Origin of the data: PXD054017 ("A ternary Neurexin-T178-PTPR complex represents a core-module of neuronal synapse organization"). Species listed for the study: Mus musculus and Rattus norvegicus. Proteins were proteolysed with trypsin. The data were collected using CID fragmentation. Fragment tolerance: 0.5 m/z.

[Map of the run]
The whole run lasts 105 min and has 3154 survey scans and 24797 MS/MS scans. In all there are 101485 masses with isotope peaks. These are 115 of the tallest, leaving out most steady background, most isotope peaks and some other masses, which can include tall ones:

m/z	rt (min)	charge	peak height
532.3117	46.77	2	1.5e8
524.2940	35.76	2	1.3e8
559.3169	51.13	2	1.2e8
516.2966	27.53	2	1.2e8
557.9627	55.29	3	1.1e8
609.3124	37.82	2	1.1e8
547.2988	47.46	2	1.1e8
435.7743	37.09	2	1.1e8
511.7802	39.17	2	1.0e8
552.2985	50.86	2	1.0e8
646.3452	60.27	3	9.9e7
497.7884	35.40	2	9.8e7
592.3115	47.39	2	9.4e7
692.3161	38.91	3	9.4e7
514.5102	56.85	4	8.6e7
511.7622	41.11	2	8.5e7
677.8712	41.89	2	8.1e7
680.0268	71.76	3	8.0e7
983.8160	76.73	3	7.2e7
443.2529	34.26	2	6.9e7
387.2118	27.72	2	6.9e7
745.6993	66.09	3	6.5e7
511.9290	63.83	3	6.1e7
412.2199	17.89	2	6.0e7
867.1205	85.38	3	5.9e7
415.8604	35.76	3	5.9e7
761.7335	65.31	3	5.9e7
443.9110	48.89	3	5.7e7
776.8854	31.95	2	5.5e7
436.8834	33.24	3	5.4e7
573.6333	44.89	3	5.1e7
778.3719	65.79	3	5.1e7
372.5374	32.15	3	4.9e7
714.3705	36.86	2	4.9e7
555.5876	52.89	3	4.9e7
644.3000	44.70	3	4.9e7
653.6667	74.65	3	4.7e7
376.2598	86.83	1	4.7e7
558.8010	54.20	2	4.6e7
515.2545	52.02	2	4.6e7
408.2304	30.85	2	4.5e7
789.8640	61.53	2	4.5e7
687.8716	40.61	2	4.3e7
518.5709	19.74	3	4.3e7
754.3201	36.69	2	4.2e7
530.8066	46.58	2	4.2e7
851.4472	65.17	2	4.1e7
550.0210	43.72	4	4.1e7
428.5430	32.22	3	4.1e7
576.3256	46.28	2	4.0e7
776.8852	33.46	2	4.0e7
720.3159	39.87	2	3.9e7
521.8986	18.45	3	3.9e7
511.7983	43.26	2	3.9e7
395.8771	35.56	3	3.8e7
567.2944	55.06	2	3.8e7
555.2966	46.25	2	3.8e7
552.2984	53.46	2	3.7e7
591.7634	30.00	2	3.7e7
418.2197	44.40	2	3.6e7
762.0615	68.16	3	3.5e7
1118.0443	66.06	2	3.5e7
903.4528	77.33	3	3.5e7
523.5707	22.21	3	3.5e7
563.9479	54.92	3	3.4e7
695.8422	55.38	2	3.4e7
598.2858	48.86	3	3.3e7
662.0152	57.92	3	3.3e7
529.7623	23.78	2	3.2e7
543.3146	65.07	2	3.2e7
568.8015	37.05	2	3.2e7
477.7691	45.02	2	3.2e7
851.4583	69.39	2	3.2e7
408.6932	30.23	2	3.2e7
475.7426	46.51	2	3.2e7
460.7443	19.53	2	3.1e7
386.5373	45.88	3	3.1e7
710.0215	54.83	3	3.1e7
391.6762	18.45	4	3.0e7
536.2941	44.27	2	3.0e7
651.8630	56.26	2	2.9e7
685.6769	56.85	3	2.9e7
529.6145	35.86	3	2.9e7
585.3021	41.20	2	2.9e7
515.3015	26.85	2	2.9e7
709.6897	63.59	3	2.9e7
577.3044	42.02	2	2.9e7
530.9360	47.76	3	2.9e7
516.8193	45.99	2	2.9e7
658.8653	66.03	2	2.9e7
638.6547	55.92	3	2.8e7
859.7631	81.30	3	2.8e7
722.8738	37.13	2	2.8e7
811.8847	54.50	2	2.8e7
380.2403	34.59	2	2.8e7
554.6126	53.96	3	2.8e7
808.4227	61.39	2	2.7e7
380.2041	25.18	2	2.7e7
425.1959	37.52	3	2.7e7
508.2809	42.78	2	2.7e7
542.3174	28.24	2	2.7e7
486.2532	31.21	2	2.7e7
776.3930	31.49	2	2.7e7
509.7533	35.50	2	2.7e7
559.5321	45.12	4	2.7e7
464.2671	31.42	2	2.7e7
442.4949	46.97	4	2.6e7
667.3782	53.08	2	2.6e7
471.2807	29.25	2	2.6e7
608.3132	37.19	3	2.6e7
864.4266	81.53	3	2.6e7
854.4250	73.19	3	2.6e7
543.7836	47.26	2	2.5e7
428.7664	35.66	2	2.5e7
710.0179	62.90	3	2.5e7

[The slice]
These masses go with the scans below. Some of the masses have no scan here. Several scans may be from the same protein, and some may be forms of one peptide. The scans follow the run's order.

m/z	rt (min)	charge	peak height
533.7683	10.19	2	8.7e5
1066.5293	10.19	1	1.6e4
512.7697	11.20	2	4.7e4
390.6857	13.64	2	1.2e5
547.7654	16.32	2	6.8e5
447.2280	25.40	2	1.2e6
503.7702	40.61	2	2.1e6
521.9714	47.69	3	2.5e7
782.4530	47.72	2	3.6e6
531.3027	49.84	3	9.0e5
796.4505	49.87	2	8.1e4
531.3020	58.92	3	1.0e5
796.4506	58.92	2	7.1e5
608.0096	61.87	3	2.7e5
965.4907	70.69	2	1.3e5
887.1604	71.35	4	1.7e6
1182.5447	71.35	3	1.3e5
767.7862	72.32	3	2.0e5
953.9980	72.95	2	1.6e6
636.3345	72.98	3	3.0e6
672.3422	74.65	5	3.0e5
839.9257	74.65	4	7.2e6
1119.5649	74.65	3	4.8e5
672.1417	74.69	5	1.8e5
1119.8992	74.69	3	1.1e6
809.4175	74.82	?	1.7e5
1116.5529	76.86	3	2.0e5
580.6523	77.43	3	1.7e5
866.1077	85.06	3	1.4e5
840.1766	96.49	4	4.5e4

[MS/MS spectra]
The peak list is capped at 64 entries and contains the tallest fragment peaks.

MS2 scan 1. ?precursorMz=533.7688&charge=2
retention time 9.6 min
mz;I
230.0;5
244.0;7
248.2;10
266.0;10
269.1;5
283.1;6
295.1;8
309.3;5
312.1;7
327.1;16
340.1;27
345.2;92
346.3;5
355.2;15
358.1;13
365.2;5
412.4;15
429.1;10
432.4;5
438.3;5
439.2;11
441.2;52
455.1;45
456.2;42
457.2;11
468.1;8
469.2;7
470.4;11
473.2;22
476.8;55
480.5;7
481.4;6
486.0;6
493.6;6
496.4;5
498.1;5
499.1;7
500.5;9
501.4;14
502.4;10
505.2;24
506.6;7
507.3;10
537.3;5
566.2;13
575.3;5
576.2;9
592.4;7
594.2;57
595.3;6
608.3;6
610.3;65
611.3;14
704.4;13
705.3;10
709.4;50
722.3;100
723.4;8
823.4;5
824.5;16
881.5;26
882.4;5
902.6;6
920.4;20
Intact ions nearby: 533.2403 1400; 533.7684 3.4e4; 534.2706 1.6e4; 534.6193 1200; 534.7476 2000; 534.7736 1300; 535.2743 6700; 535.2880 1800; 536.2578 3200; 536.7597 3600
First choice: GGAGDVHQPTK (99%)
From: Neurexin-2 (Nrxn2, E9Q7X7)
Ion assignments:
248.2 → y2 +TK
345.2 → y3 +P
473.2 → y4 +Q
610.3 → y5 +H
709.4 → y6 +V
355.2 → y6 2+
824.5 → y7 +D
881.5 → y8 +G
441.2 → y8 2+
476.8 → y9 2+ +A
505.2 → y10 2+ +G
358.1 → b5
457.2 → b6 +V
594.2 → b7 +H
722.3 → b8 +Q
920.4 → b10 +PT
230.0 → y2-H2O
327.1 → y3-H2O
340.1 → b5-H2O
439.2 → b6-H2O
576.2 → b7-H2O
704.4 → b8-H2O
566.2 → a7
595.3 → b7 isotope
611.3 → y5 isotope
723.4 → b8 isotope
882.4 → y8 isotope

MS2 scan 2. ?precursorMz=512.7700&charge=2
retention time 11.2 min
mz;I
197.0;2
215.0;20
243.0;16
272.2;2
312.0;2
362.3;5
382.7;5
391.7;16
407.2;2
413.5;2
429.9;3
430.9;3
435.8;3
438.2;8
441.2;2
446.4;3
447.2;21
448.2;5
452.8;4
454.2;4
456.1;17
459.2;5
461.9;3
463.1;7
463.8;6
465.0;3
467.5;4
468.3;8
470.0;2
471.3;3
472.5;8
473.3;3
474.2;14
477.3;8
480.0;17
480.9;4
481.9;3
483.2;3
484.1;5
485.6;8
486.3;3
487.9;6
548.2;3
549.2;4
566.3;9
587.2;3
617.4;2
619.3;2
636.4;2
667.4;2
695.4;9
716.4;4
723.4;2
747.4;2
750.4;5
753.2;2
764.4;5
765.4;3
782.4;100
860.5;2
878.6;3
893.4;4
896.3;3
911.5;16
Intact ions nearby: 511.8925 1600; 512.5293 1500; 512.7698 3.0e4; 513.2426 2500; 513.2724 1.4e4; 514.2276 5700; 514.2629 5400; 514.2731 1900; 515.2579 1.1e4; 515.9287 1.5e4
First choice: IESEQYKK (99%)
From: Arf-GAP with GTPase, ANK repeat and PH domain-containing protein 2 (Agap2, Q3UHD9)
Ion assignments:
438.2 → y3 +YKK
566.3 → y4 +Q
695.4 → y5 +E
782.4 → y6 +S
391.7 → y6 2+
911.5 → y7 +E
456.1 → y7 2+
243.0 → b2 +IE
459.2 → b4 +SE
587.2 → b5 +Q
750.4 → b6 +Y
549.2 → y4-NH3
764.4 → y6-H2O
893.4 → y7-H2O
447.2 → y7-H2O 2+
312.0 → b3-H2O
441.2 → b4-H2O
215.0 → a2

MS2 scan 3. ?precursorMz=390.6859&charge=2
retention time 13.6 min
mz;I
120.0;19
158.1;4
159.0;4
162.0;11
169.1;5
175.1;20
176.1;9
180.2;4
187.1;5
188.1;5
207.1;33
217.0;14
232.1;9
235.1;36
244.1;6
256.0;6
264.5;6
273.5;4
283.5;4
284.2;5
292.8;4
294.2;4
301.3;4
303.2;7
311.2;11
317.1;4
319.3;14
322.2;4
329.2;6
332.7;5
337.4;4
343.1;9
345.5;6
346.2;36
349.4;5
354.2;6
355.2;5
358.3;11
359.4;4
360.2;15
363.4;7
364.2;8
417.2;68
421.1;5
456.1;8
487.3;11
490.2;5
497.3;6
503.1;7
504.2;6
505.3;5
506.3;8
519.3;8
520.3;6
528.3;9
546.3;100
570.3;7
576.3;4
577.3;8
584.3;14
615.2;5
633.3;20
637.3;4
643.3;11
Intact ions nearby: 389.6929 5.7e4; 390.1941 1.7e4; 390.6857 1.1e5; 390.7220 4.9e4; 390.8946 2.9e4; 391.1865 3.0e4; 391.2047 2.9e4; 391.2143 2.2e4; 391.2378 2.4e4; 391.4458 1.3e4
First choice: FSEGGAGR (99%)
From: Neurexin-2 (Nrxn2, E9Q7X7)
Ion assignments:
175.1 → y1 +R
232.1 → y2 +G
303.2 → y3 +A
360.2 → y4 +G
417.2 → y5 +G
546.3 → y6 +E
633.3 → y7 +S
235.1 → b2 +FS
364.2 → b3 +E
421.1 → b4 +G
158.1 → y1-NH3
343.1 → y4-NH3
528.3 → y6-H2O
217.0 → b2-H2O
346.2 → b3-H2O
207.1 → a2

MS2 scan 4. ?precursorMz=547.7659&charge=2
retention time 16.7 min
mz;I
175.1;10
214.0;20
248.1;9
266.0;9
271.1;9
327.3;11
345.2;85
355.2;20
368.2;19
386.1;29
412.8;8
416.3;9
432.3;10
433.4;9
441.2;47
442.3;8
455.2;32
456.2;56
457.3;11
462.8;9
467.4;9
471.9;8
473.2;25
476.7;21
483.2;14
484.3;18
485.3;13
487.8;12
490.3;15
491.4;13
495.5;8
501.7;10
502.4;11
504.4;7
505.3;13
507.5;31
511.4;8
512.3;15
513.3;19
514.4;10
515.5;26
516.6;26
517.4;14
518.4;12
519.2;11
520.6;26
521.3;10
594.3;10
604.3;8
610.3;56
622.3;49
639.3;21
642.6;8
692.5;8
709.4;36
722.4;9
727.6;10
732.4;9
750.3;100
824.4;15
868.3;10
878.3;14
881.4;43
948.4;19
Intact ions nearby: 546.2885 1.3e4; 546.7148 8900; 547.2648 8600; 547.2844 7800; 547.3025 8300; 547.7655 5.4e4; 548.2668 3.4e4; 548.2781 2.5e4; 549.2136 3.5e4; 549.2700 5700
Compared with scan 1, this peptide measures about 27.99 Da heavier. Recurring here: scan 1's y5, y6, y6 2+, y7, y8, y8 2+, y9 2+ and y10 2+. Moved by the same mass: that scan's b5 to 386.1, b7 to 622.3, b8 to 750.3, b10 to 948.4.
First choice: (fo)-GGAGDVHQPTK (90%)
From: Neurexin-2 (Nrxn2, E9Q7X7)
Ion assignments:
248.1 → y2 +TK
345.2 → y3 +P
473.2 → y4 +Q
610.3 → y5 +H
709.4 → y6 +V
355.2 → y6 2+
824.4 → y7 +D
412.8 → y7 2+
881.4 → y8 +G
441.2 → y8 2+
476.7 → y9 2+ +A
505.3 → y10 2+ +G
214.0 → b3 +(fo)-GGA
271.1 → b4 +G
386.1 → b5 +D
622.3 → b7 +VH
750.3 → b8 +Q
948.4 → b10 +PT
456.2 → y4-NH3
692.5 → y6-NH3
604.3 → b7-H2O
732.4 → b8-H2O
594.3 → a7
457.3 → y4-NH3 isotope

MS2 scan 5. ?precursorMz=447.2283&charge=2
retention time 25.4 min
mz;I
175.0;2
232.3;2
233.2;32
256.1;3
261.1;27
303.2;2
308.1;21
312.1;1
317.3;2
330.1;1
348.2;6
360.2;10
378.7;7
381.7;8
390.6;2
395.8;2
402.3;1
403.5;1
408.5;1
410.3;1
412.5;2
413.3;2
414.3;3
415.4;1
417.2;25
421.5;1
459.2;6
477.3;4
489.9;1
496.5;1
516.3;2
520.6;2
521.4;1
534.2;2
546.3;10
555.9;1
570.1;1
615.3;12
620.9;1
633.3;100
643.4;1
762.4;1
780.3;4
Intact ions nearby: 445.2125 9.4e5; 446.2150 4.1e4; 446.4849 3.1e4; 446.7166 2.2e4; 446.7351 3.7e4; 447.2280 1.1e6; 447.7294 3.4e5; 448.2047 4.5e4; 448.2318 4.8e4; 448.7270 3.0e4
Relative to scan 3, the neutral mass is about 113.08 Da heavier. The peaks in common include that scan's y4, y5, y6 and y7. Moved by the same mass: scan 3's b2 to 348.2 (b3 here), b3 to 477.3 (b4 here).
First choice: LFSEGGAGR (99%)
From: Neurexin-2 (Nrxn2, E9Q7X7)
Ion assignments:
360.2 → y4
417.2 → y5 +G
546.3 → y6 +E
633.3 → y7 +S
780.3 → y8 +F
261.1 → b2 +LF
348.2 → b3 +S
477.3 → b4 +E
615.3 → y7-H2O
308.1 → y7-H2O 2+
381.7 → y8-H2O 2+
459.2 → b4-H2O
233.2 → a2

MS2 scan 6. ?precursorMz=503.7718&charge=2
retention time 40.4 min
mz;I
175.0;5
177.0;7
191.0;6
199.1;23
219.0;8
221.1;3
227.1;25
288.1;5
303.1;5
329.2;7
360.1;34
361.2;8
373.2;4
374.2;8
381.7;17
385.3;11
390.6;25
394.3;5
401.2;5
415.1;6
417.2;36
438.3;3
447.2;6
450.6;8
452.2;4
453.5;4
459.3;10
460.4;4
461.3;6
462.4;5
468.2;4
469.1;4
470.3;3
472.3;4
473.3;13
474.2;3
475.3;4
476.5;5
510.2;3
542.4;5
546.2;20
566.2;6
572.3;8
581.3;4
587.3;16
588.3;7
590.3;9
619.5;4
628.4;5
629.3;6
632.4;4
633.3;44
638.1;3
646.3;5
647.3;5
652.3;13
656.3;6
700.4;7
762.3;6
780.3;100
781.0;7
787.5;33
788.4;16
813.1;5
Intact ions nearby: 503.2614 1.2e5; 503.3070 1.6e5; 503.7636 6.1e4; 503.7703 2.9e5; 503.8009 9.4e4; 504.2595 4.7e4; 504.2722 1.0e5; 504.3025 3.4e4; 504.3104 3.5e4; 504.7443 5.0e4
Against scan 5, this peptide measures about 113.09 Da heavier. Shared peaks include that scan's y4, y5, y6, y7 and y8. Shifted by that mass: scan 5's b2 to 374.2 (b3 here), b3 to 461.3 (b4 here), b4 to 590.3 (b5 here).
First choice: LLFSEGGAGR (99%)
From: Neurexin-2 (Nrxn2, E9Q7X7)
Ion assignments:
175.0 → y1 +R
303.1 → y3 +AG
360.1 → y4 +G
417.2 → y5 +G
546.2 → y6 +E
633.3 → y7 +S
780.3 → y8 +F
390.6 → y8 2+
227.1 → b2 +LL
374.2 → b3 +F
461.3 → b4 +S
590.3 → b5 +E
762.3 → y8-H2O
381.7 → y8-H2O 2+
572.3 → b5-H2O
629.3 → b6-H2O
199.1 → a2
361.2 → y4 isotope

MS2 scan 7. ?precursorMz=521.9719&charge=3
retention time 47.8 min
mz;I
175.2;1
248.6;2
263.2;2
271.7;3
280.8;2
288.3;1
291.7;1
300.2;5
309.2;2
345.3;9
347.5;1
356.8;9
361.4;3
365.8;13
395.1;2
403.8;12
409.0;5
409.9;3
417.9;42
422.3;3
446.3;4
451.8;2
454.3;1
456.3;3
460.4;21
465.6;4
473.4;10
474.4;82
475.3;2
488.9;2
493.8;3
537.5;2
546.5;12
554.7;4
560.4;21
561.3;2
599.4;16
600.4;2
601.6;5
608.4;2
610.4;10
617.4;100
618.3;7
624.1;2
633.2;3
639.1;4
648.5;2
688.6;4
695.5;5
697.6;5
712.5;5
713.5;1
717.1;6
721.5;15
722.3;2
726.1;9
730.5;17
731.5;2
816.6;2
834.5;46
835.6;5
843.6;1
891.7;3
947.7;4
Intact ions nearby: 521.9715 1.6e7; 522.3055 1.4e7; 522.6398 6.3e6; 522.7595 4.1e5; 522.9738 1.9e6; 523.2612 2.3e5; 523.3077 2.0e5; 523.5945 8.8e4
First choice: LGERPPALLGSQGLR (99%)
From: Neurexin-2 (Nrxn2, E9Q7X7)
Ion assignments:
345.3 → y3 +GLR
473.4 → y4 +Q
560.4 → y5 +S
617.4 → y6 +G
730.5 → y7 +L
365.8 → y7 2+
633.2 → y12 2+
697.6 → y13 2+ +E
726.1 → y14 2+ +G
300.2 → b3 +LGE
721.5 → b7
361.4 → b7 2+
834.5 → b8 +L
417.9 → b8 2+
947.7 → b9 +L
474.4 → b9 2+
546.5 → b11 2+ +GS
610.4 → b12 2+ +Q
639.1 → b13 2+ +G
695.5 → b14 2+ +L
599.4 → y6-H2O
356.8 → y7-H2O 2+
561.3 → y5 isotope
600.4 → y6-H2O isotope
618.3 → y6 isotope
722.3 → b7 isotope
731.5 → y7 isotope
835.6 → b8 isotope

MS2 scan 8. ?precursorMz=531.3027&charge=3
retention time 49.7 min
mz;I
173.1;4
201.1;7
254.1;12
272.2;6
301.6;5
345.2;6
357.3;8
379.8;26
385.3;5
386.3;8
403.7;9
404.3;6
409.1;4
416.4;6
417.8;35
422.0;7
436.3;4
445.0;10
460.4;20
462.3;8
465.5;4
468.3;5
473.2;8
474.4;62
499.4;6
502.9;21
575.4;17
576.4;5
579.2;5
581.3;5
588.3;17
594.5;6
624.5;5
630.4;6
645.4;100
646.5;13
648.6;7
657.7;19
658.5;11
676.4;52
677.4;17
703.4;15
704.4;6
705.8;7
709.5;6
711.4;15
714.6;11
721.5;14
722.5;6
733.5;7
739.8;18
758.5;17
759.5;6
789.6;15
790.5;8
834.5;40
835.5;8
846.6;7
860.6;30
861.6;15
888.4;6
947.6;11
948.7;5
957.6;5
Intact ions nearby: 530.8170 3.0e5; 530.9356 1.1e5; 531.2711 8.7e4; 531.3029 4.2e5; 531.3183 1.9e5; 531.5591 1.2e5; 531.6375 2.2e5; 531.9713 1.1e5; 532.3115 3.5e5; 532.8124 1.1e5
Relative to scan 7, the neutral mass is about 27.99 Da heavier. Recurring here: scan 7's b7, b8, b8 2+, b9, b9 2+ and y3. Shifted by that mass, divided by the ion's charge: that scan's b12 2+ to 624.5, b14 2+ to 709.5, y5 to 588.3, y6 to 645.4, y7 to 758.5.
First choice: LGERPPALLGS(fo)QGLR (90%)
From: Neurexin-2 (Nrxn2, E9Q7X7)
Ion assignments:
345.2 → y3 +GLR
588.3 → y5 +S(fo)Q
645.4 → y6 +G
758.5 → y7 +L
379.8 → y7 2+
436.3 → y8 2+ +L
711.4 → y13 2+
739.8 → y14 2+ +G
721.5 → b7
834.5 → b8 +L
417.8 → b8 2+
947.6 → b9 +L
474.4 → b9 2+
502.9 → b10 2+ +G
624.5 → b12 2+ +S(fo)Q
709.5 → b14 2+ +GL
703.4 → b7-H2O
272.2 → a3
646.5 → y6 isotope
722.5 → b7 isotope
759.5 → y7 isotope
835.5 → b8 isotope
948.7 → b9 isotope

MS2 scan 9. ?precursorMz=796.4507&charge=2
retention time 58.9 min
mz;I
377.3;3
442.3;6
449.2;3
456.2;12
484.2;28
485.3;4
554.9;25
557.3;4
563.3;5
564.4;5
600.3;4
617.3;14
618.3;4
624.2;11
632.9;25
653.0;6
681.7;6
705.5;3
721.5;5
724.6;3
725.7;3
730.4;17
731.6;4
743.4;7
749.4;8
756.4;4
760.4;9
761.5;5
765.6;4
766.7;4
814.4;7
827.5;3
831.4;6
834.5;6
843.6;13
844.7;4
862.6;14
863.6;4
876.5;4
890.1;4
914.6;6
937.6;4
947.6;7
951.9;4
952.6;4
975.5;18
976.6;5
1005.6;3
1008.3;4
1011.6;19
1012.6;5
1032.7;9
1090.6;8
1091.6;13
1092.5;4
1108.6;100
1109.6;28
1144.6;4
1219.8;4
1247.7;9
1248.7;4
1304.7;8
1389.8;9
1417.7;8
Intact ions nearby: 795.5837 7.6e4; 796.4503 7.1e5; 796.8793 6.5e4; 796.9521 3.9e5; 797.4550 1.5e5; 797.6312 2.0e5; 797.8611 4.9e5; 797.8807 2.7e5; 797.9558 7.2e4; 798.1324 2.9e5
Compared with scan 7, this peptide measures about 27.99 Da heavier. Shared peaks include that scan's y6, y7 and y12 2+. Moved by the same mass: that scan's b7 to 749.4, b8 to 862.6, b9 to 975.5.
First choice: (fo)-LGERPPALLGSQGLR (85%)
From: Neurexin-2 (Nrxn2, E9Q7X7)
Ion assignments:
617.3 → y6
730.4 → y7 +L
843.6 → y8 +L
914.6 → y9 +A
1011.6 → y10 +P
1108.6 → y11 +P
554.9 → y11 2+
632.9 → y12 2+ +R
484.2 → b4
749.4 → b7 +PPA
862.6 → b8 +L
975.5 → b9 +L
1032.7 → b10 +G
1247.7 → b12 +SQ
1304.7 → b13 +G
1417.7 → b14 +L
600.3 → y6-NH3
1090.6 → y11-H2O
563.3 → b5-H2O
834.5 → a8
1389.8 → a14
456.2 → a4 or y4-NH3
1091.6 → y11-NH3 or a11
485.3 → b4 isotope
618.3 → y6 isotope
731.6 → y7 isotope
844.7 → y8 isotope
863.6 → b8 isotope
976.6 → b9 isotope
1012.6 → y10 isotope
1109.6 → y11 isotope
1248.7 → b12 isotope

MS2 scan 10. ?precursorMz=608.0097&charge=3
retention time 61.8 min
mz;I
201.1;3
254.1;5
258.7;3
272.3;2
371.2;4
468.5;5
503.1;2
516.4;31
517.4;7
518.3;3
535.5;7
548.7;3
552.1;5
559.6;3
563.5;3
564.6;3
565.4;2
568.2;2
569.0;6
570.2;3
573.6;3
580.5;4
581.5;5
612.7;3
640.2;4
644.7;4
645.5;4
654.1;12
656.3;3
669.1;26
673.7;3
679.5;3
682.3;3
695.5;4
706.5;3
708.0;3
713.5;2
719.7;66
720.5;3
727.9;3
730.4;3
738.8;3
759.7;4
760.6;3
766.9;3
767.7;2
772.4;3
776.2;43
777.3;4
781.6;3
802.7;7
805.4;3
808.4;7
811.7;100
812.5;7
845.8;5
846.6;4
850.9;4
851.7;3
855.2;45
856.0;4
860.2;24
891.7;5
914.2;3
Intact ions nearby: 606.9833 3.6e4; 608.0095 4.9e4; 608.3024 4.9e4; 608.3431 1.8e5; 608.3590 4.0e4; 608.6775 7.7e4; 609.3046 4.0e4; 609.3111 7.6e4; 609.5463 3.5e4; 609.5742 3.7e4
First choice: LSALTLSTVKYEPPFR (99%)
From: Neurexin-2 (Nrxn2, E9Q7X7)
Ion assignments:
516.4 → y4
808.4 → y6 +YE
669.1 → y11 2+
719.7 → y12 2+ +T
776.2 → y13 2+ +L
811.7 → y14 2+ +A
855.2 → y15 2+ +S
201.1 → b2 +LS
272.3 → b3 +A
654.1 → b12 2+
517.4 → y4 isotope

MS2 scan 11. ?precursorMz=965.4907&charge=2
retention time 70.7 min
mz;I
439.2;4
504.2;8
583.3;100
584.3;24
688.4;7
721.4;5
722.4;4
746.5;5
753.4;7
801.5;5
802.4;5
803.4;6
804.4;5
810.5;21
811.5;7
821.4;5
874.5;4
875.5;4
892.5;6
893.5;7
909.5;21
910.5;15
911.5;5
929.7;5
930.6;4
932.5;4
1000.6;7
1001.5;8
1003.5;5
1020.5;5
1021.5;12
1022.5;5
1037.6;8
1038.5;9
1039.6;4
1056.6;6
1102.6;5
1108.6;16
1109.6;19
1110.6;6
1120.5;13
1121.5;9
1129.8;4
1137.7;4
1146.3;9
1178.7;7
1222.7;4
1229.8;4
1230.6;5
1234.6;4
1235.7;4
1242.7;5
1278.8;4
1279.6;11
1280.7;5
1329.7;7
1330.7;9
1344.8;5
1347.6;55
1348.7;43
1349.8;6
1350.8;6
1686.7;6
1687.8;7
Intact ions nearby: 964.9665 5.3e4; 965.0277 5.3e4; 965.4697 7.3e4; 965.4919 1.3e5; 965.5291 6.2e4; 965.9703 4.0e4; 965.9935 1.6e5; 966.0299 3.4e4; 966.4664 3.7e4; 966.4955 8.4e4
First choice: EMQVASDLFVGGIPPDVR (90%)
From: Neurexin-2 (Nrxn2, E9Q7X7)
Ion assignments:
583.3 → y5
753.4 → y7 +GI
810.5 → y8 +G
909.5 → y9 +V
1056.6 → y10 +F
874.5 → b8
1021.5 → b9 +F
1120.5 → b10 +V
1234.6 → b12 +GG
1347.6 → b13 +I
892.5 → y9-NH3
1038.5 → y10-H2O
1003.5 → b9-H2O
1102.6 → b10-H2O
1329.7 → b13-H2O
1330.7 → b13-NH3
584.3 → y5 isotope
811.5 → y8 isotope
910.5 → y9 isotope
1022.5 → b9 isotope
1039.6 → y10-H2O isotope
1121.5 → b10 isotope
1235.7 → b12 isotope
1348.7 → b13 isotope

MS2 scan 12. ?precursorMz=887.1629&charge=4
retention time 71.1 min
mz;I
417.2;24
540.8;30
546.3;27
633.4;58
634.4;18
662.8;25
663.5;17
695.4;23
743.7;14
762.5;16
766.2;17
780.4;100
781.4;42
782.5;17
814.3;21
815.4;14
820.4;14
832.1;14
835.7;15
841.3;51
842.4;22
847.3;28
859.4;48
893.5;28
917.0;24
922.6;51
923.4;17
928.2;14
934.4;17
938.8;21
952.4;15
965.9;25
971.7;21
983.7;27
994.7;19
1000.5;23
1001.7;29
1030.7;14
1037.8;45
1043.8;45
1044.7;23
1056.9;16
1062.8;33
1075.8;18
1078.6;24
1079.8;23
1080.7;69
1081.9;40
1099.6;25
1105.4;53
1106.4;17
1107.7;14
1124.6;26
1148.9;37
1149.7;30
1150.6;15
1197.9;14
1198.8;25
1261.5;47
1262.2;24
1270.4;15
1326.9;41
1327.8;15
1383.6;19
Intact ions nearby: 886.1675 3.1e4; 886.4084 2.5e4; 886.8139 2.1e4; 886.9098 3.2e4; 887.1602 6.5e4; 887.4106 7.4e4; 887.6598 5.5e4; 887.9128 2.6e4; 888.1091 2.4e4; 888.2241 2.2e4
First choice: FC(cam)SEEEHPMEGPAHLTLNSEVGSLLFSEGGAGR via the M+1 peak (90%); else FC(cam)SEEEHPMEGPAHLTLN(deam)SEVGSLLFSEGGAGR (5%)
Either deamidation, or the instrument picked a heavier isotope.
From: Neurexin-2 (Nrxn2, E9Q7X7)
Ion assignments for the first candidate:
417.2 → y5
546.3 → y6 +E
633.4 → y7 +S
780.4 → y8 +F
893.5 → y9 +L
983.7 → b17 2+
1148.9 → b20 2+ +NSE
766.2 → b20 3+
1197.9 → b21 2+ +V
1270.4 → b23 2+ +GS
1326.9 → b24 2+ +L
1383.6 → b25 2+ +L
922.6 → b25 3+
971.7 → b26 3+ +F
1043.8 → b28 3+ +SE
1062.8 → b29 3+ +G
1105.4 → b31 3+ +GA
762.5 → y8-H2O
847.3 → y17 2+ or b23 3+
634.4 → y7 isotope
781.4 → y8 isotope

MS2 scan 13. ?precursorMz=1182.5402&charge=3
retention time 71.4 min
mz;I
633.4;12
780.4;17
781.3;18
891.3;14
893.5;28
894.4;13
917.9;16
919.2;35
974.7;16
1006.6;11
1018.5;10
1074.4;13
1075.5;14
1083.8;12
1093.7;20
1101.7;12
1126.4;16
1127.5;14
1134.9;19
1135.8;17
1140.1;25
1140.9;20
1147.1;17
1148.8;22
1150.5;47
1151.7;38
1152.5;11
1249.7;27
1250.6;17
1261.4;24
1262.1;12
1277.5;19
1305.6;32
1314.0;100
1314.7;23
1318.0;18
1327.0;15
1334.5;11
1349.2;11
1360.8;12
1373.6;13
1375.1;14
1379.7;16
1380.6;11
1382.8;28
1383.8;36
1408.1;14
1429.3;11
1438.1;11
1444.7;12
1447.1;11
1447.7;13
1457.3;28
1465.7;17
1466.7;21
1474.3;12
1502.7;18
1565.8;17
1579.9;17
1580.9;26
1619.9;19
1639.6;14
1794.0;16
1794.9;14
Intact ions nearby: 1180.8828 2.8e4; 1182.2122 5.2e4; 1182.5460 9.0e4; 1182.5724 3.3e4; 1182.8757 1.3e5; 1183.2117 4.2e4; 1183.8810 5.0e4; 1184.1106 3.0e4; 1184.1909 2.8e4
First choice: FC(cam)SEEEHPMEGPAHLTLN(deam)SEVGSLLFSEGGAGR (25%)
From: Neurexin-2 (Nrxn2, E9Q7X7), if the peptide is right
Ion assignments:
633.4 → y7
780.4 → y8 +F
893.5 → y9 +L
1006.6 → y10 +L
1093.7 → y11 +S
1150.5 → y12 +G
1249.7 → y13 +V
1465.7 → y15 +SE
1580.9 → y16 +N(deam)
1314.0 → y26 2+
1382.8 → y27 2+ +H
1447.1 → y28 2+ +E
1619.9 → y31 2+ +SEE
919.2 → b7
1327.0 → b24 2+
1383.8 → b25 2+ +L
1457.3 → b26 2+ +F
917.9 → b16-H2O 2+
1140.1 → b20-H2O 2+
1075.5 → b19-H2O 2+ or y11-H2O
894.4 → y9 isotope
1151.7 → y12 isotope
1250.6 → y13 isotope

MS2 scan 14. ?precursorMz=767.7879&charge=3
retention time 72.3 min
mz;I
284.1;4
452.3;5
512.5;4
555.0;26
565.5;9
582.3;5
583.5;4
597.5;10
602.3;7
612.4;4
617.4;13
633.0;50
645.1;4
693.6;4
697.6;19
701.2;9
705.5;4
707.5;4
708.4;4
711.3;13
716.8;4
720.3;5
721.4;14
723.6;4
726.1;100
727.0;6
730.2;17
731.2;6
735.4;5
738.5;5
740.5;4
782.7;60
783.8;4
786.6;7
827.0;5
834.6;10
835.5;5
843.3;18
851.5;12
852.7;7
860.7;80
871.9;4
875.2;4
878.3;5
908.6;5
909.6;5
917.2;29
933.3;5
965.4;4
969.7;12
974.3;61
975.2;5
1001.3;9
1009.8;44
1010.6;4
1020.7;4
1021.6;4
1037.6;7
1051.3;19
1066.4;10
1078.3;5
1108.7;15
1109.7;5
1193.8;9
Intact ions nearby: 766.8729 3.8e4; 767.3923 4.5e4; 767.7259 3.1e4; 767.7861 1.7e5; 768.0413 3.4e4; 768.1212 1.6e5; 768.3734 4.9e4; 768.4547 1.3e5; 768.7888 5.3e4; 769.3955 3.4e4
Compared with scan 9, the neutral mass is about 709.46 Da heavier. The peaks in common include scan 9's y6, y11, y11 2+ and y12 2+. Shifted by that mass: that scan's b4 to 1193.8 (b11 here).
First choice: GLLANLK(fo)LGERPPALLGSQGLR (90%)
From: Neurexin-2 (Nrxn2, E9Q7X7)
Ion assignments:
617.4 → y6
1108.7 → y11
555.0 → y11 2+
633.0 → y12 2+ +R
697.6 → y13 2+ +E
726.1 → y14 2+ +G
782.7 → y15 2+ +L
860.7 → y16 2+ +K(fo)
917.2 → y17 2+ +L
974.3 → y18 2+ +N
1009.8 → y19 2+ +A
1066.4 → y20 2+ +L
711.3 → y20 3+
284.1 → b3 +GLL
582.3 → b6 +ANL
738.5 → b7 +K(fo)
851.5 → b8 +L
908.6 → b9 +G
1037.6 → b10 +E
1193.8 → b11 +R
597.5 → b11 2+
786.6 → b15 2+
452.3 → b5-NH3
565.5 → b6-NH3
730.2 → b14 2+ or y7
843.3 → y8 or b16 2+
852.7 → b8 isotope
1109.7 → y11 isotope

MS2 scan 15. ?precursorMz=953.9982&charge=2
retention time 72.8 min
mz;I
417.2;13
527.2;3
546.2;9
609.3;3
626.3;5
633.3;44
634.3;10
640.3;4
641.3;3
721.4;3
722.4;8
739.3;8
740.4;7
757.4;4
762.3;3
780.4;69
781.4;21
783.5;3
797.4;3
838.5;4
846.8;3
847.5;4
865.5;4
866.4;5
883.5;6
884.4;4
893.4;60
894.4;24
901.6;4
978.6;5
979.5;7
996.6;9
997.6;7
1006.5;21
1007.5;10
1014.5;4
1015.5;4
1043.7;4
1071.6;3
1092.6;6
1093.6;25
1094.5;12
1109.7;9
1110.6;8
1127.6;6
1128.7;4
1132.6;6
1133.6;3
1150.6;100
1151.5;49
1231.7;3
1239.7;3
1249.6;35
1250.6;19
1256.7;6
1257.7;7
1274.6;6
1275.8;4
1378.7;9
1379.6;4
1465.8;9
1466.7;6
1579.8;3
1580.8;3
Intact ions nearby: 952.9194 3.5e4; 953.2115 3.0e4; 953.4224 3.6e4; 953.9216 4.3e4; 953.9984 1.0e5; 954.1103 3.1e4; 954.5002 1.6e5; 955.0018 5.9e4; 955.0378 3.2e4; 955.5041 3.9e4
Against scan 6, this peptide measures about 900.45 Da heavier. Shared peaks include that scan's y5, y6, y7 and y8. Shifted by that mass: that scan's b2 to 1127.6 (b11 here), b3 to 1274.6 (b12 here).
First choice: LTLNSEVGSLLFSEGGAGR (99%)
From: Neurexin-2 (Nrxn2, E9Q7X7)
Ion assignments:
417.2 → y5
546.2 → y6 +E
633.3 → y7 +S
780.4 → y8 +F
893.4 → y9 +L
1006.5 → y10 +L
1093.6 → y11 +S
1150.6 → y12 +G
1249.6 → y13 +V
1378.7 → y14 +E
1465.8 → y15 +S
1579.8 → y16 +N
757.4 → b7
1014.5 → b10 +GSL
1127.6 → b11 +L
1274.6 → b12 +F
762.3 → y8-H2O
1132.6 → y12-H2O
1231.7 → y13-H2O
640.3 → b6-H2O
739.3 → b7-H2O
797.4 → b8-NH3
883.5 → b9-H2O
996.6 → b10-H2O
1109.7 → b11-H2O
1256.7 → b12-H2O
1257.7 → b12-NH3
634.3 → y7 isotope
781.4 → y8 isotope
894.4 → y9 isotope
1007.5 → y10 isotope
1094.5 → y11 isotope
1128.7 → b11 isotope
1151.5 → y12 isotope
1250.6 → y13 isotope
1275.8 → b12 isotope
1379.6 → y14 isotope
1466.7 → y15 isotope
1580.8 → y16 isotope

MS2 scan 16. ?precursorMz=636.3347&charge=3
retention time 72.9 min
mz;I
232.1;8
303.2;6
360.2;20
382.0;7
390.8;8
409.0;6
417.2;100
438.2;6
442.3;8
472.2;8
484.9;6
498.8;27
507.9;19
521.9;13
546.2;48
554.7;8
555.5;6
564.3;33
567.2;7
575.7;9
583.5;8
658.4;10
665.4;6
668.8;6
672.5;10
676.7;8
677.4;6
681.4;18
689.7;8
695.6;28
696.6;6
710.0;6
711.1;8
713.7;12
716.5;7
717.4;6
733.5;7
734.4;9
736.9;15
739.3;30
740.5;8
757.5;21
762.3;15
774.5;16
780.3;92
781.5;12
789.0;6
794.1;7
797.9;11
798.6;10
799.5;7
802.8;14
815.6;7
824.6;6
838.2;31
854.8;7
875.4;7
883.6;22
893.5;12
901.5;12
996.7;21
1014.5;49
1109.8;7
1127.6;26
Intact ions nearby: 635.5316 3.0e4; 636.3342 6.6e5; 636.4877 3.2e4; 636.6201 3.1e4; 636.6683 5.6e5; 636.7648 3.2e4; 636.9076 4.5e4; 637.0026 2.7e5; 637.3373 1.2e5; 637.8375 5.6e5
The same neutral mass as scan 15, in a different charge state and at about the same time. Shared peaks include scan 15's b7, b10, b11, y5, y6, y8 and y9.
First choice: LTLNSEVGSLLFSEGGAGR (99%)
From: Neurexin-2 (Nrxn2, E9Q7X7)
Ion assignments:
232.1 → y2 +GR
303.2 → y3 +A
360.2 → y4 +G
417.2 → y5 +G
546.2 → y6 +E
780.3 → y8 +FS
390.8 → y8 2+
893.5 → y9 +L
575.7 → y12 2+ +GSL
733.5 → y15 2+ +SEV
442.3 → b4
658.4 → b6 +SE
757.5 → b7 +V
901.5 → b9 +GS
1014.5 → b10 +L
507.9 → b10 2+
1127.6 → b11 +L
564.3 → b11 2+
774.5 → b15 2+
802.8 → b16 2+ +G
838.2 → b17 2+ +A
762.3 → y8-H2O
875.4 → y9-H2O
438.2 → y9-H2O 2+
739.3 → b7-H2O
498.8 → b10-H2O 2+
672.5 → b13-H2O 2+
736.9 → b14-H2O 2+
794.1 → b16-H2O 2+
781.5 → y8 isotope

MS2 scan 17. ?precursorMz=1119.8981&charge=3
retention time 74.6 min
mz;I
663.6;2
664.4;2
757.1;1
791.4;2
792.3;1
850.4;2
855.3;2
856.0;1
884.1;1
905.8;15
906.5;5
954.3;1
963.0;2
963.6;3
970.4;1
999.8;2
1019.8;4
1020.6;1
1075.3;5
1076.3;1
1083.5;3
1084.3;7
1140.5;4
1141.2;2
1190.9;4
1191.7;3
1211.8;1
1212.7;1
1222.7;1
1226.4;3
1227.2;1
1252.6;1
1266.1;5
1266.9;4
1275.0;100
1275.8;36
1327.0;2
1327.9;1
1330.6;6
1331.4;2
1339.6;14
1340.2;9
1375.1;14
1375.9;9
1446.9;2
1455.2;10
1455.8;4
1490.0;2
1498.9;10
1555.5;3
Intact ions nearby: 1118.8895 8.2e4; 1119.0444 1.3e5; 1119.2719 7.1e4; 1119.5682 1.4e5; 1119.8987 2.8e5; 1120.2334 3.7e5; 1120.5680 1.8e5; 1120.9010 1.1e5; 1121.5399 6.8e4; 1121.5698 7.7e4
First choice: FTLSC(cam)AEPATLQ(deam)LDTPVADDRWHMVLLTR (35%); else FTLSC(cam)AEPATLQLDTPVADDR(cit)WHMVLLTR (20%)
The fragments leave the site open.
From: Neurexin-2 (Nrxn2, E9Q7X7), if the peptide is right
Ion assignments for the first candidate:
1327.0 → y10
855.3 → y14 2+
905.8 → y15 2+ +T
1019.8 → y17 2+ +LD
1084.3 → y18 2+ +Q(deam)
1140.5 → y19 2+ +L
1275.0 → y22 2+ +PAT
1339.6 → y23 2+ +E
1375.1 → y24 2+ +A
1455.2 → y25 2+ +C(cam)
1498.9 → y26 2+ +S
999.8 → y26 3+
1555.5 → y27 2+ +L
1075.3 → y18-H2O 2+
1266.1 → y22-H2O 2+
791.4 → b7-H2O
792.3 → b7-H2O isotope
1327.9 → y10 isotope

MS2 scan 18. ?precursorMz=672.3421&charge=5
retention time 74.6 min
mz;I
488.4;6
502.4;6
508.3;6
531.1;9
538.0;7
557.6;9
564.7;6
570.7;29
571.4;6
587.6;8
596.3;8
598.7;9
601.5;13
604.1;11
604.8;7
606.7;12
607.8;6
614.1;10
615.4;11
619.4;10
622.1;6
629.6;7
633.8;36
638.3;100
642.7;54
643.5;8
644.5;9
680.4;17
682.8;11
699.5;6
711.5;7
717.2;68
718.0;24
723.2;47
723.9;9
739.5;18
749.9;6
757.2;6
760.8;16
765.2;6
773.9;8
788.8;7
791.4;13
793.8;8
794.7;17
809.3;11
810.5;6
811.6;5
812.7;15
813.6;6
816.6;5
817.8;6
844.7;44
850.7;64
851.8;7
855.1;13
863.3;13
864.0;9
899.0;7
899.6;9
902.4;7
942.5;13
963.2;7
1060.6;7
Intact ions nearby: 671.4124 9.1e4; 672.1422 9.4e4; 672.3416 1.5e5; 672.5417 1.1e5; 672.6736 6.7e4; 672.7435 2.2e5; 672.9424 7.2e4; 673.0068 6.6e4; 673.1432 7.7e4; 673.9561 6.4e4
First choice: FTLSC(cam)AEPATLQLDTPVADDRWHMVLLTR via the M+1 peak (95%)
From: Neurexin-2 (Nrxn2, E9Q7X7)
Ion assignments:
502.4 → y4
601.5 → y5 +V
855.1 → y14 2+
570.7 → y14 3+
963.2 → y16 2+ +DT
642.7 → y16 3+
723.2 → y18 3+ +QL
680.4 → b6
809.3 → b7 +E
791.4 → b7-H2O
810.5 → b7 isotope

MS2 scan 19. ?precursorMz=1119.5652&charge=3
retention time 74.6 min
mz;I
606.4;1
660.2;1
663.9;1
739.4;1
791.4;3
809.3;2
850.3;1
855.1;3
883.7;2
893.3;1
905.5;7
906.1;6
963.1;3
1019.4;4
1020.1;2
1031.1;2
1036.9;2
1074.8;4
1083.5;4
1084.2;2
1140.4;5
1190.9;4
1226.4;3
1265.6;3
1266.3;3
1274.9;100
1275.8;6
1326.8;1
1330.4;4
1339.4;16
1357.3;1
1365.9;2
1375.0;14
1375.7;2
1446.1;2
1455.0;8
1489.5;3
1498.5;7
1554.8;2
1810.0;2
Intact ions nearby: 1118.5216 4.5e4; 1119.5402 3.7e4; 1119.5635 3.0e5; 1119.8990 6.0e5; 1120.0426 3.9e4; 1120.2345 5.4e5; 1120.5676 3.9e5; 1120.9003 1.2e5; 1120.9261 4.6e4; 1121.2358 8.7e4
First choice: FTLSC(cam)AEPATLQLDTPVADDRWHMVLLTR (99%)
From: Neurexin-2 (Nrxn2, E9Q7X7)
Ion assignments:
855.1 → y14 2+
1810.0 → y15 +T
905.5 → y15 2+
963.1 → y16 2+ +D
1019.4 → y17 2+ +L
1083.5 → y18 2+ +Q
1140.4 → y19 2+ +L
1190.9 → y20 2+ +T
1226.4 → y21 2+ +A
1274.9 → y22 2+ +P
1339.4 → y23 2+ +E
1375.0 → y24 2+ +A
1455.0 → y25 2+ +C(cam)
1498.5 → y26 2+ +S
1265.6 → y22-H2O 2+
1330.4 → y23-H2O 2+
791.4 → b7-H2O

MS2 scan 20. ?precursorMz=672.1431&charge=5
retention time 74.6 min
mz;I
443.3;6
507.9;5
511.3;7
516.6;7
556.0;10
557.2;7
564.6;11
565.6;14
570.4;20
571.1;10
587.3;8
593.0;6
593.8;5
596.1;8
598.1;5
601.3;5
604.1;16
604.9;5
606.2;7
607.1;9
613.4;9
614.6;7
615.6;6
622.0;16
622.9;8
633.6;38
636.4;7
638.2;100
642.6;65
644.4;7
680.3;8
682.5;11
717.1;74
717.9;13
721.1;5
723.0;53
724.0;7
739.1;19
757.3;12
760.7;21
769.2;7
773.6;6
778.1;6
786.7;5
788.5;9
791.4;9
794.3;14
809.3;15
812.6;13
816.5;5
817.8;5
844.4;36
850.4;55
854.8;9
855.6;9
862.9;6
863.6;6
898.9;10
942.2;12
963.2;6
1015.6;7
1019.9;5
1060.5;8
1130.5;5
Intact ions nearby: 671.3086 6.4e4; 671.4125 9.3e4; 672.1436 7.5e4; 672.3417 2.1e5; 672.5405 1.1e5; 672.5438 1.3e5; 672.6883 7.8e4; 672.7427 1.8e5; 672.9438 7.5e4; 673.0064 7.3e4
First choice: FTLSC(cam)AEPATLQLDTPVADDRWHMVLLTR (99%)
From: Neurexin-2 (Nrxn2, E9Q7X7)
Ion assignments:
601.3 → y5
854.8 → y14 2+
570.4 → y14 3+
604.1 → y15 3+ +T
963.2 → y16 2+ +D
642.6 → y16 3+
723.0 → y18 3+ +QL
760.7 → y19 3+ +L
794.3 → y20 3+ +T
850.4 → y22 3+ +PA
680.3 → b6
809.3 → b7 +E
791.4 → b7-H2O
1060.5 → b10-H2O

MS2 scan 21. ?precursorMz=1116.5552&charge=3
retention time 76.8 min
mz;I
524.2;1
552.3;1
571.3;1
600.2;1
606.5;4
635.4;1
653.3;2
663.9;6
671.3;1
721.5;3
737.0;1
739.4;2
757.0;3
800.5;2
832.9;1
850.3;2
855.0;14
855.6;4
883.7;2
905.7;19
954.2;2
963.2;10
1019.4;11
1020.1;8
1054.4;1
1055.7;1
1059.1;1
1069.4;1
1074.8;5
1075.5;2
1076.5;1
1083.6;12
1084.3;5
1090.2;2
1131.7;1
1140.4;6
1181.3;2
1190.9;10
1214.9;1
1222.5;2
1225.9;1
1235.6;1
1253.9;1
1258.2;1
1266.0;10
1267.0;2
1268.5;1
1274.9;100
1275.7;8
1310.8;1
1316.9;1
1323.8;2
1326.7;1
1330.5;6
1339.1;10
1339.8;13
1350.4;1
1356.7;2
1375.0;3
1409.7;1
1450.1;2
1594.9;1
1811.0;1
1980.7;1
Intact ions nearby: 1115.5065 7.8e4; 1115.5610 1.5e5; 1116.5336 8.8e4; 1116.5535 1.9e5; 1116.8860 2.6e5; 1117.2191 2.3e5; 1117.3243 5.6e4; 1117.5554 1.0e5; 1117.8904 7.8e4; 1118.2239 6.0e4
Against scan 19, the neutral mass is about 9.03 Da lighter. The peaks in common include scan 19's y16 2+, y17 2+, y18 2+, y19 2+, y20 2+, y22 2+, y23 2+ and y24 2+. Shifted by that mass, divided by the ion's charge: that scan's y25 2+ to 1450.1.
First choice: FTLSC(triox)AEPATLQLDTPVADDRWHMVLLTR (85%)
From: Neurexin-2 (Nrxn2, E9Q7X7)
Ion assignments:
606.5 → y9 2+
663.9 → y10 2+ +D
721.5 → y11 2+ +D
757.0 → y12 2+ +A
855.0 → y14 2+ +PV
905.7 → y15 2+ +T
963.2 → y16 2+ +D
1019.4 → y17 2+ +L
1083.6 → y18 2+ +Q
1140.4 → y19 2+ +L
1190.9 → y20 2+ +T
1274.9 → y22 2+ +PA
850.3 → y22 3+
1339.1 → y23 2+ +E
1375.0 → y24 2+ +A
1450.1 → y25 2+ +C(triox)
800.5 → b7
1266.0 → y22-H2O 2+ or y22-NH3 2+

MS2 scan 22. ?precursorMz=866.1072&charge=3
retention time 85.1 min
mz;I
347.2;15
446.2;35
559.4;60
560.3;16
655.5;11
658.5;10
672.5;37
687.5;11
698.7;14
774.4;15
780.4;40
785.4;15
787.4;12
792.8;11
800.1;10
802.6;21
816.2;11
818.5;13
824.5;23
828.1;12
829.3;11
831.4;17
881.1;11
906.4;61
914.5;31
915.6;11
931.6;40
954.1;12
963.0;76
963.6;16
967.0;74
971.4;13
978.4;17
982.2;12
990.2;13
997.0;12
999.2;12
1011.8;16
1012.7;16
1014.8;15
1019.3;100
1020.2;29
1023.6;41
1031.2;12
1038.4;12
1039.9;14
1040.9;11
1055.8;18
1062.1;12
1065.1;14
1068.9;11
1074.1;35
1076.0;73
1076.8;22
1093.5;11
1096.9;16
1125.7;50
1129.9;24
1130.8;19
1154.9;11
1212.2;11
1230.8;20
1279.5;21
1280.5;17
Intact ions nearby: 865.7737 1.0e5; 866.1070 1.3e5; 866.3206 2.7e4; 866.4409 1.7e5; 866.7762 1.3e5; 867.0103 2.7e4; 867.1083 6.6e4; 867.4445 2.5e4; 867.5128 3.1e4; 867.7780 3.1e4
First choice: ALLLYLDDGGDC(cam)DFLELLLVDGR via the M+1 peak (90%)
From: Neurexin-2 (Nrxn2, E9Q7X7)
Ion assignments:
347.2 → y3 +DGR
446.2 → y4 +V
559.4 → y5 +L
672.5 → y6 +L
914.5 → y8 +EL
1011.8 → y18 2+
687.5 → b6
906.4 → b16 2+
963.0 → b17 2+ +L
1019.3 → b18 2+ +L
1076.0 → b19 2+ +L
802.6 → b7 or y14-H2O 2+
560.3 → y5 isotope
915.6 → y8 isotope

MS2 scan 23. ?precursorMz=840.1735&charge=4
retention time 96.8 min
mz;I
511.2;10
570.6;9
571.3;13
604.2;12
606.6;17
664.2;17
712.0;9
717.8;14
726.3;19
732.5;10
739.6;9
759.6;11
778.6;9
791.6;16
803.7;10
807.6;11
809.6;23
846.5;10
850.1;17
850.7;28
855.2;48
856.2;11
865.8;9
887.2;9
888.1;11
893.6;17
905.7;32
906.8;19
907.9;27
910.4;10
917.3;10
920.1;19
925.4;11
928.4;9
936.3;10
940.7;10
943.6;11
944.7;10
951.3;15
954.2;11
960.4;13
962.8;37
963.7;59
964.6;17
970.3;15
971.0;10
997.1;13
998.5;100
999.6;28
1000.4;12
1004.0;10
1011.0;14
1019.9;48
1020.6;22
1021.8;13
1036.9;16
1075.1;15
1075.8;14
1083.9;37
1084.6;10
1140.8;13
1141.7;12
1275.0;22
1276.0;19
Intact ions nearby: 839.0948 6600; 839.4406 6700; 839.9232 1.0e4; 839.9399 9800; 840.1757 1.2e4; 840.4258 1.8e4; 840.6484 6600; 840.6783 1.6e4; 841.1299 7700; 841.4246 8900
First choice: FTLSC(cam)AEPATLQ(deam)LDTPVADDRWHMVLLTR (40%); else FTLSC(cam)AEPATLQLDTPVADDR(cit)WHMVLLTR (15%)
The fragments leave the site open.
From: Neurexin-2 (Nrxn2, E9Q7X7), if the peptide is right
Ion assignments for the first candidate:
732.5 → y6
855.2 → y14 2+
905.7 → y15 2+ +T
962.8 → y16 2+ +D
1019.9 → y17 2+ +L
1083.9 → y18 2+ +Q(deam)
1140.8 → y19 2+ +L

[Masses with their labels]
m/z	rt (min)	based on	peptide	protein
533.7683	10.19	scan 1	GGAGDVHQPTK	Nrxn2
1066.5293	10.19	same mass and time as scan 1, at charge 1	GGAGDVHQPTK	Nrxn2
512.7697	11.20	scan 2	IESEQYKK	Agap2
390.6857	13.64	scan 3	FSEGGAGR	Nrxn2
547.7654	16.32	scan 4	(fo)-GGAGDVHQPTK	Nrxn2
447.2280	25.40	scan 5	LFSEGGAGR	Nrxn2
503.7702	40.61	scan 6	LLFSEGGAGR	Nrxn2
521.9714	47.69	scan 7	LGERPPALLGSQGLR	Nrxn2
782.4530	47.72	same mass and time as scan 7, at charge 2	LGERPPALLGSQGLR	Nrxn2
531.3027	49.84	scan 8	LGERPPALLGS(fo)QGLR	Nrxn2
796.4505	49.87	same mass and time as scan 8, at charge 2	LGERPPALLGS(fo)QGLR	Nrxn2
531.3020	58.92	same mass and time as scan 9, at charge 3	(fo)-LGERPPALLGSQGLR	Nrxn2
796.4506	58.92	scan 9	(fo)-LGERPPALLGSQGLR	Nrxn2
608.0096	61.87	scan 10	LSALTLSTVKYEPPFR	Nrxn2
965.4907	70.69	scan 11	EMQVASDLFVGGIPPDVR	Nrxn2
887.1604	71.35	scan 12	FC(cam)SEEEHPMEGPAHLTLNSEVGSLLFSEGGAGR via the M+1 peak	Nrxn2
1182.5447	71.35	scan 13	FC(cam)SEEEHPMEGPAHLTLN(deam)SEVGSLLFSEGGAGR (only a guess)	Nrxn2, if the peptide is right
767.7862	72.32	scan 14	GLLANLK(fo)LGERPPALLGSQGLR	Nrxn2
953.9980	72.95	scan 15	LTLNSEVGSLLFSEGGAGR	Nrxn2
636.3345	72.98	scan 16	LTLNSEVGSLLFSEGGAGR	Nrxn2
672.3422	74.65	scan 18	FTLSC(cam)AEPATLQLDTPVADDRWHMVLLTR via the M+1 peak	Nrxn2
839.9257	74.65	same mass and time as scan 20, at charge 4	FTLSC(cam)AEPATLQLDTPVADDRWHMVLLTR	Nrxn2
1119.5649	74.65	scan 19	FTLSC(cam)AEPATLQLDTPVADDRWHMVLLTR	Nrxn2
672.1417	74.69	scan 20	FTLSC(cam)AEPATLQLDTPVADDRWHMVLLTR	Nrxn2
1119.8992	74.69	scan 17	FTLSC(cam)AEPATLQ(deam)LDTPVADDRWHMVLLTR (only a guess)	Nrxn2, if the peptide is right
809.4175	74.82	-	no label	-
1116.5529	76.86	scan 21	FTLSC(triox)AEPATLQLDTPVADDRWHMVLLTR	Nrxn2
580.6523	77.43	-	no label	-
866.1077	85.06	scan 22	ALLLYLDDGGDC(cam)DFLELLLVDGR via the M+1 peak	Nrxn2
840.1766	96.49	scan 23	FTLSC(cam)AEPATLQ(deam)LDTPVADDRWHMVLLTR (only a guess)	Nrxn2, if the peptide is right

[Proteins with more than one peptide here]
- Scans 1, 3, 4, 5, 6, 7, 8, 9, 10, 11, 12, 14, 15, 16, 18, 19, 20, 21 and 22: 12 peptides of Neurexin-2 (Nrxn2, E9Q7X7). These scans cover residues 64-86, 91-119, 143-198 and 240-283 of its 1710 residues. Scans 13, 17 and 23 may belong here too.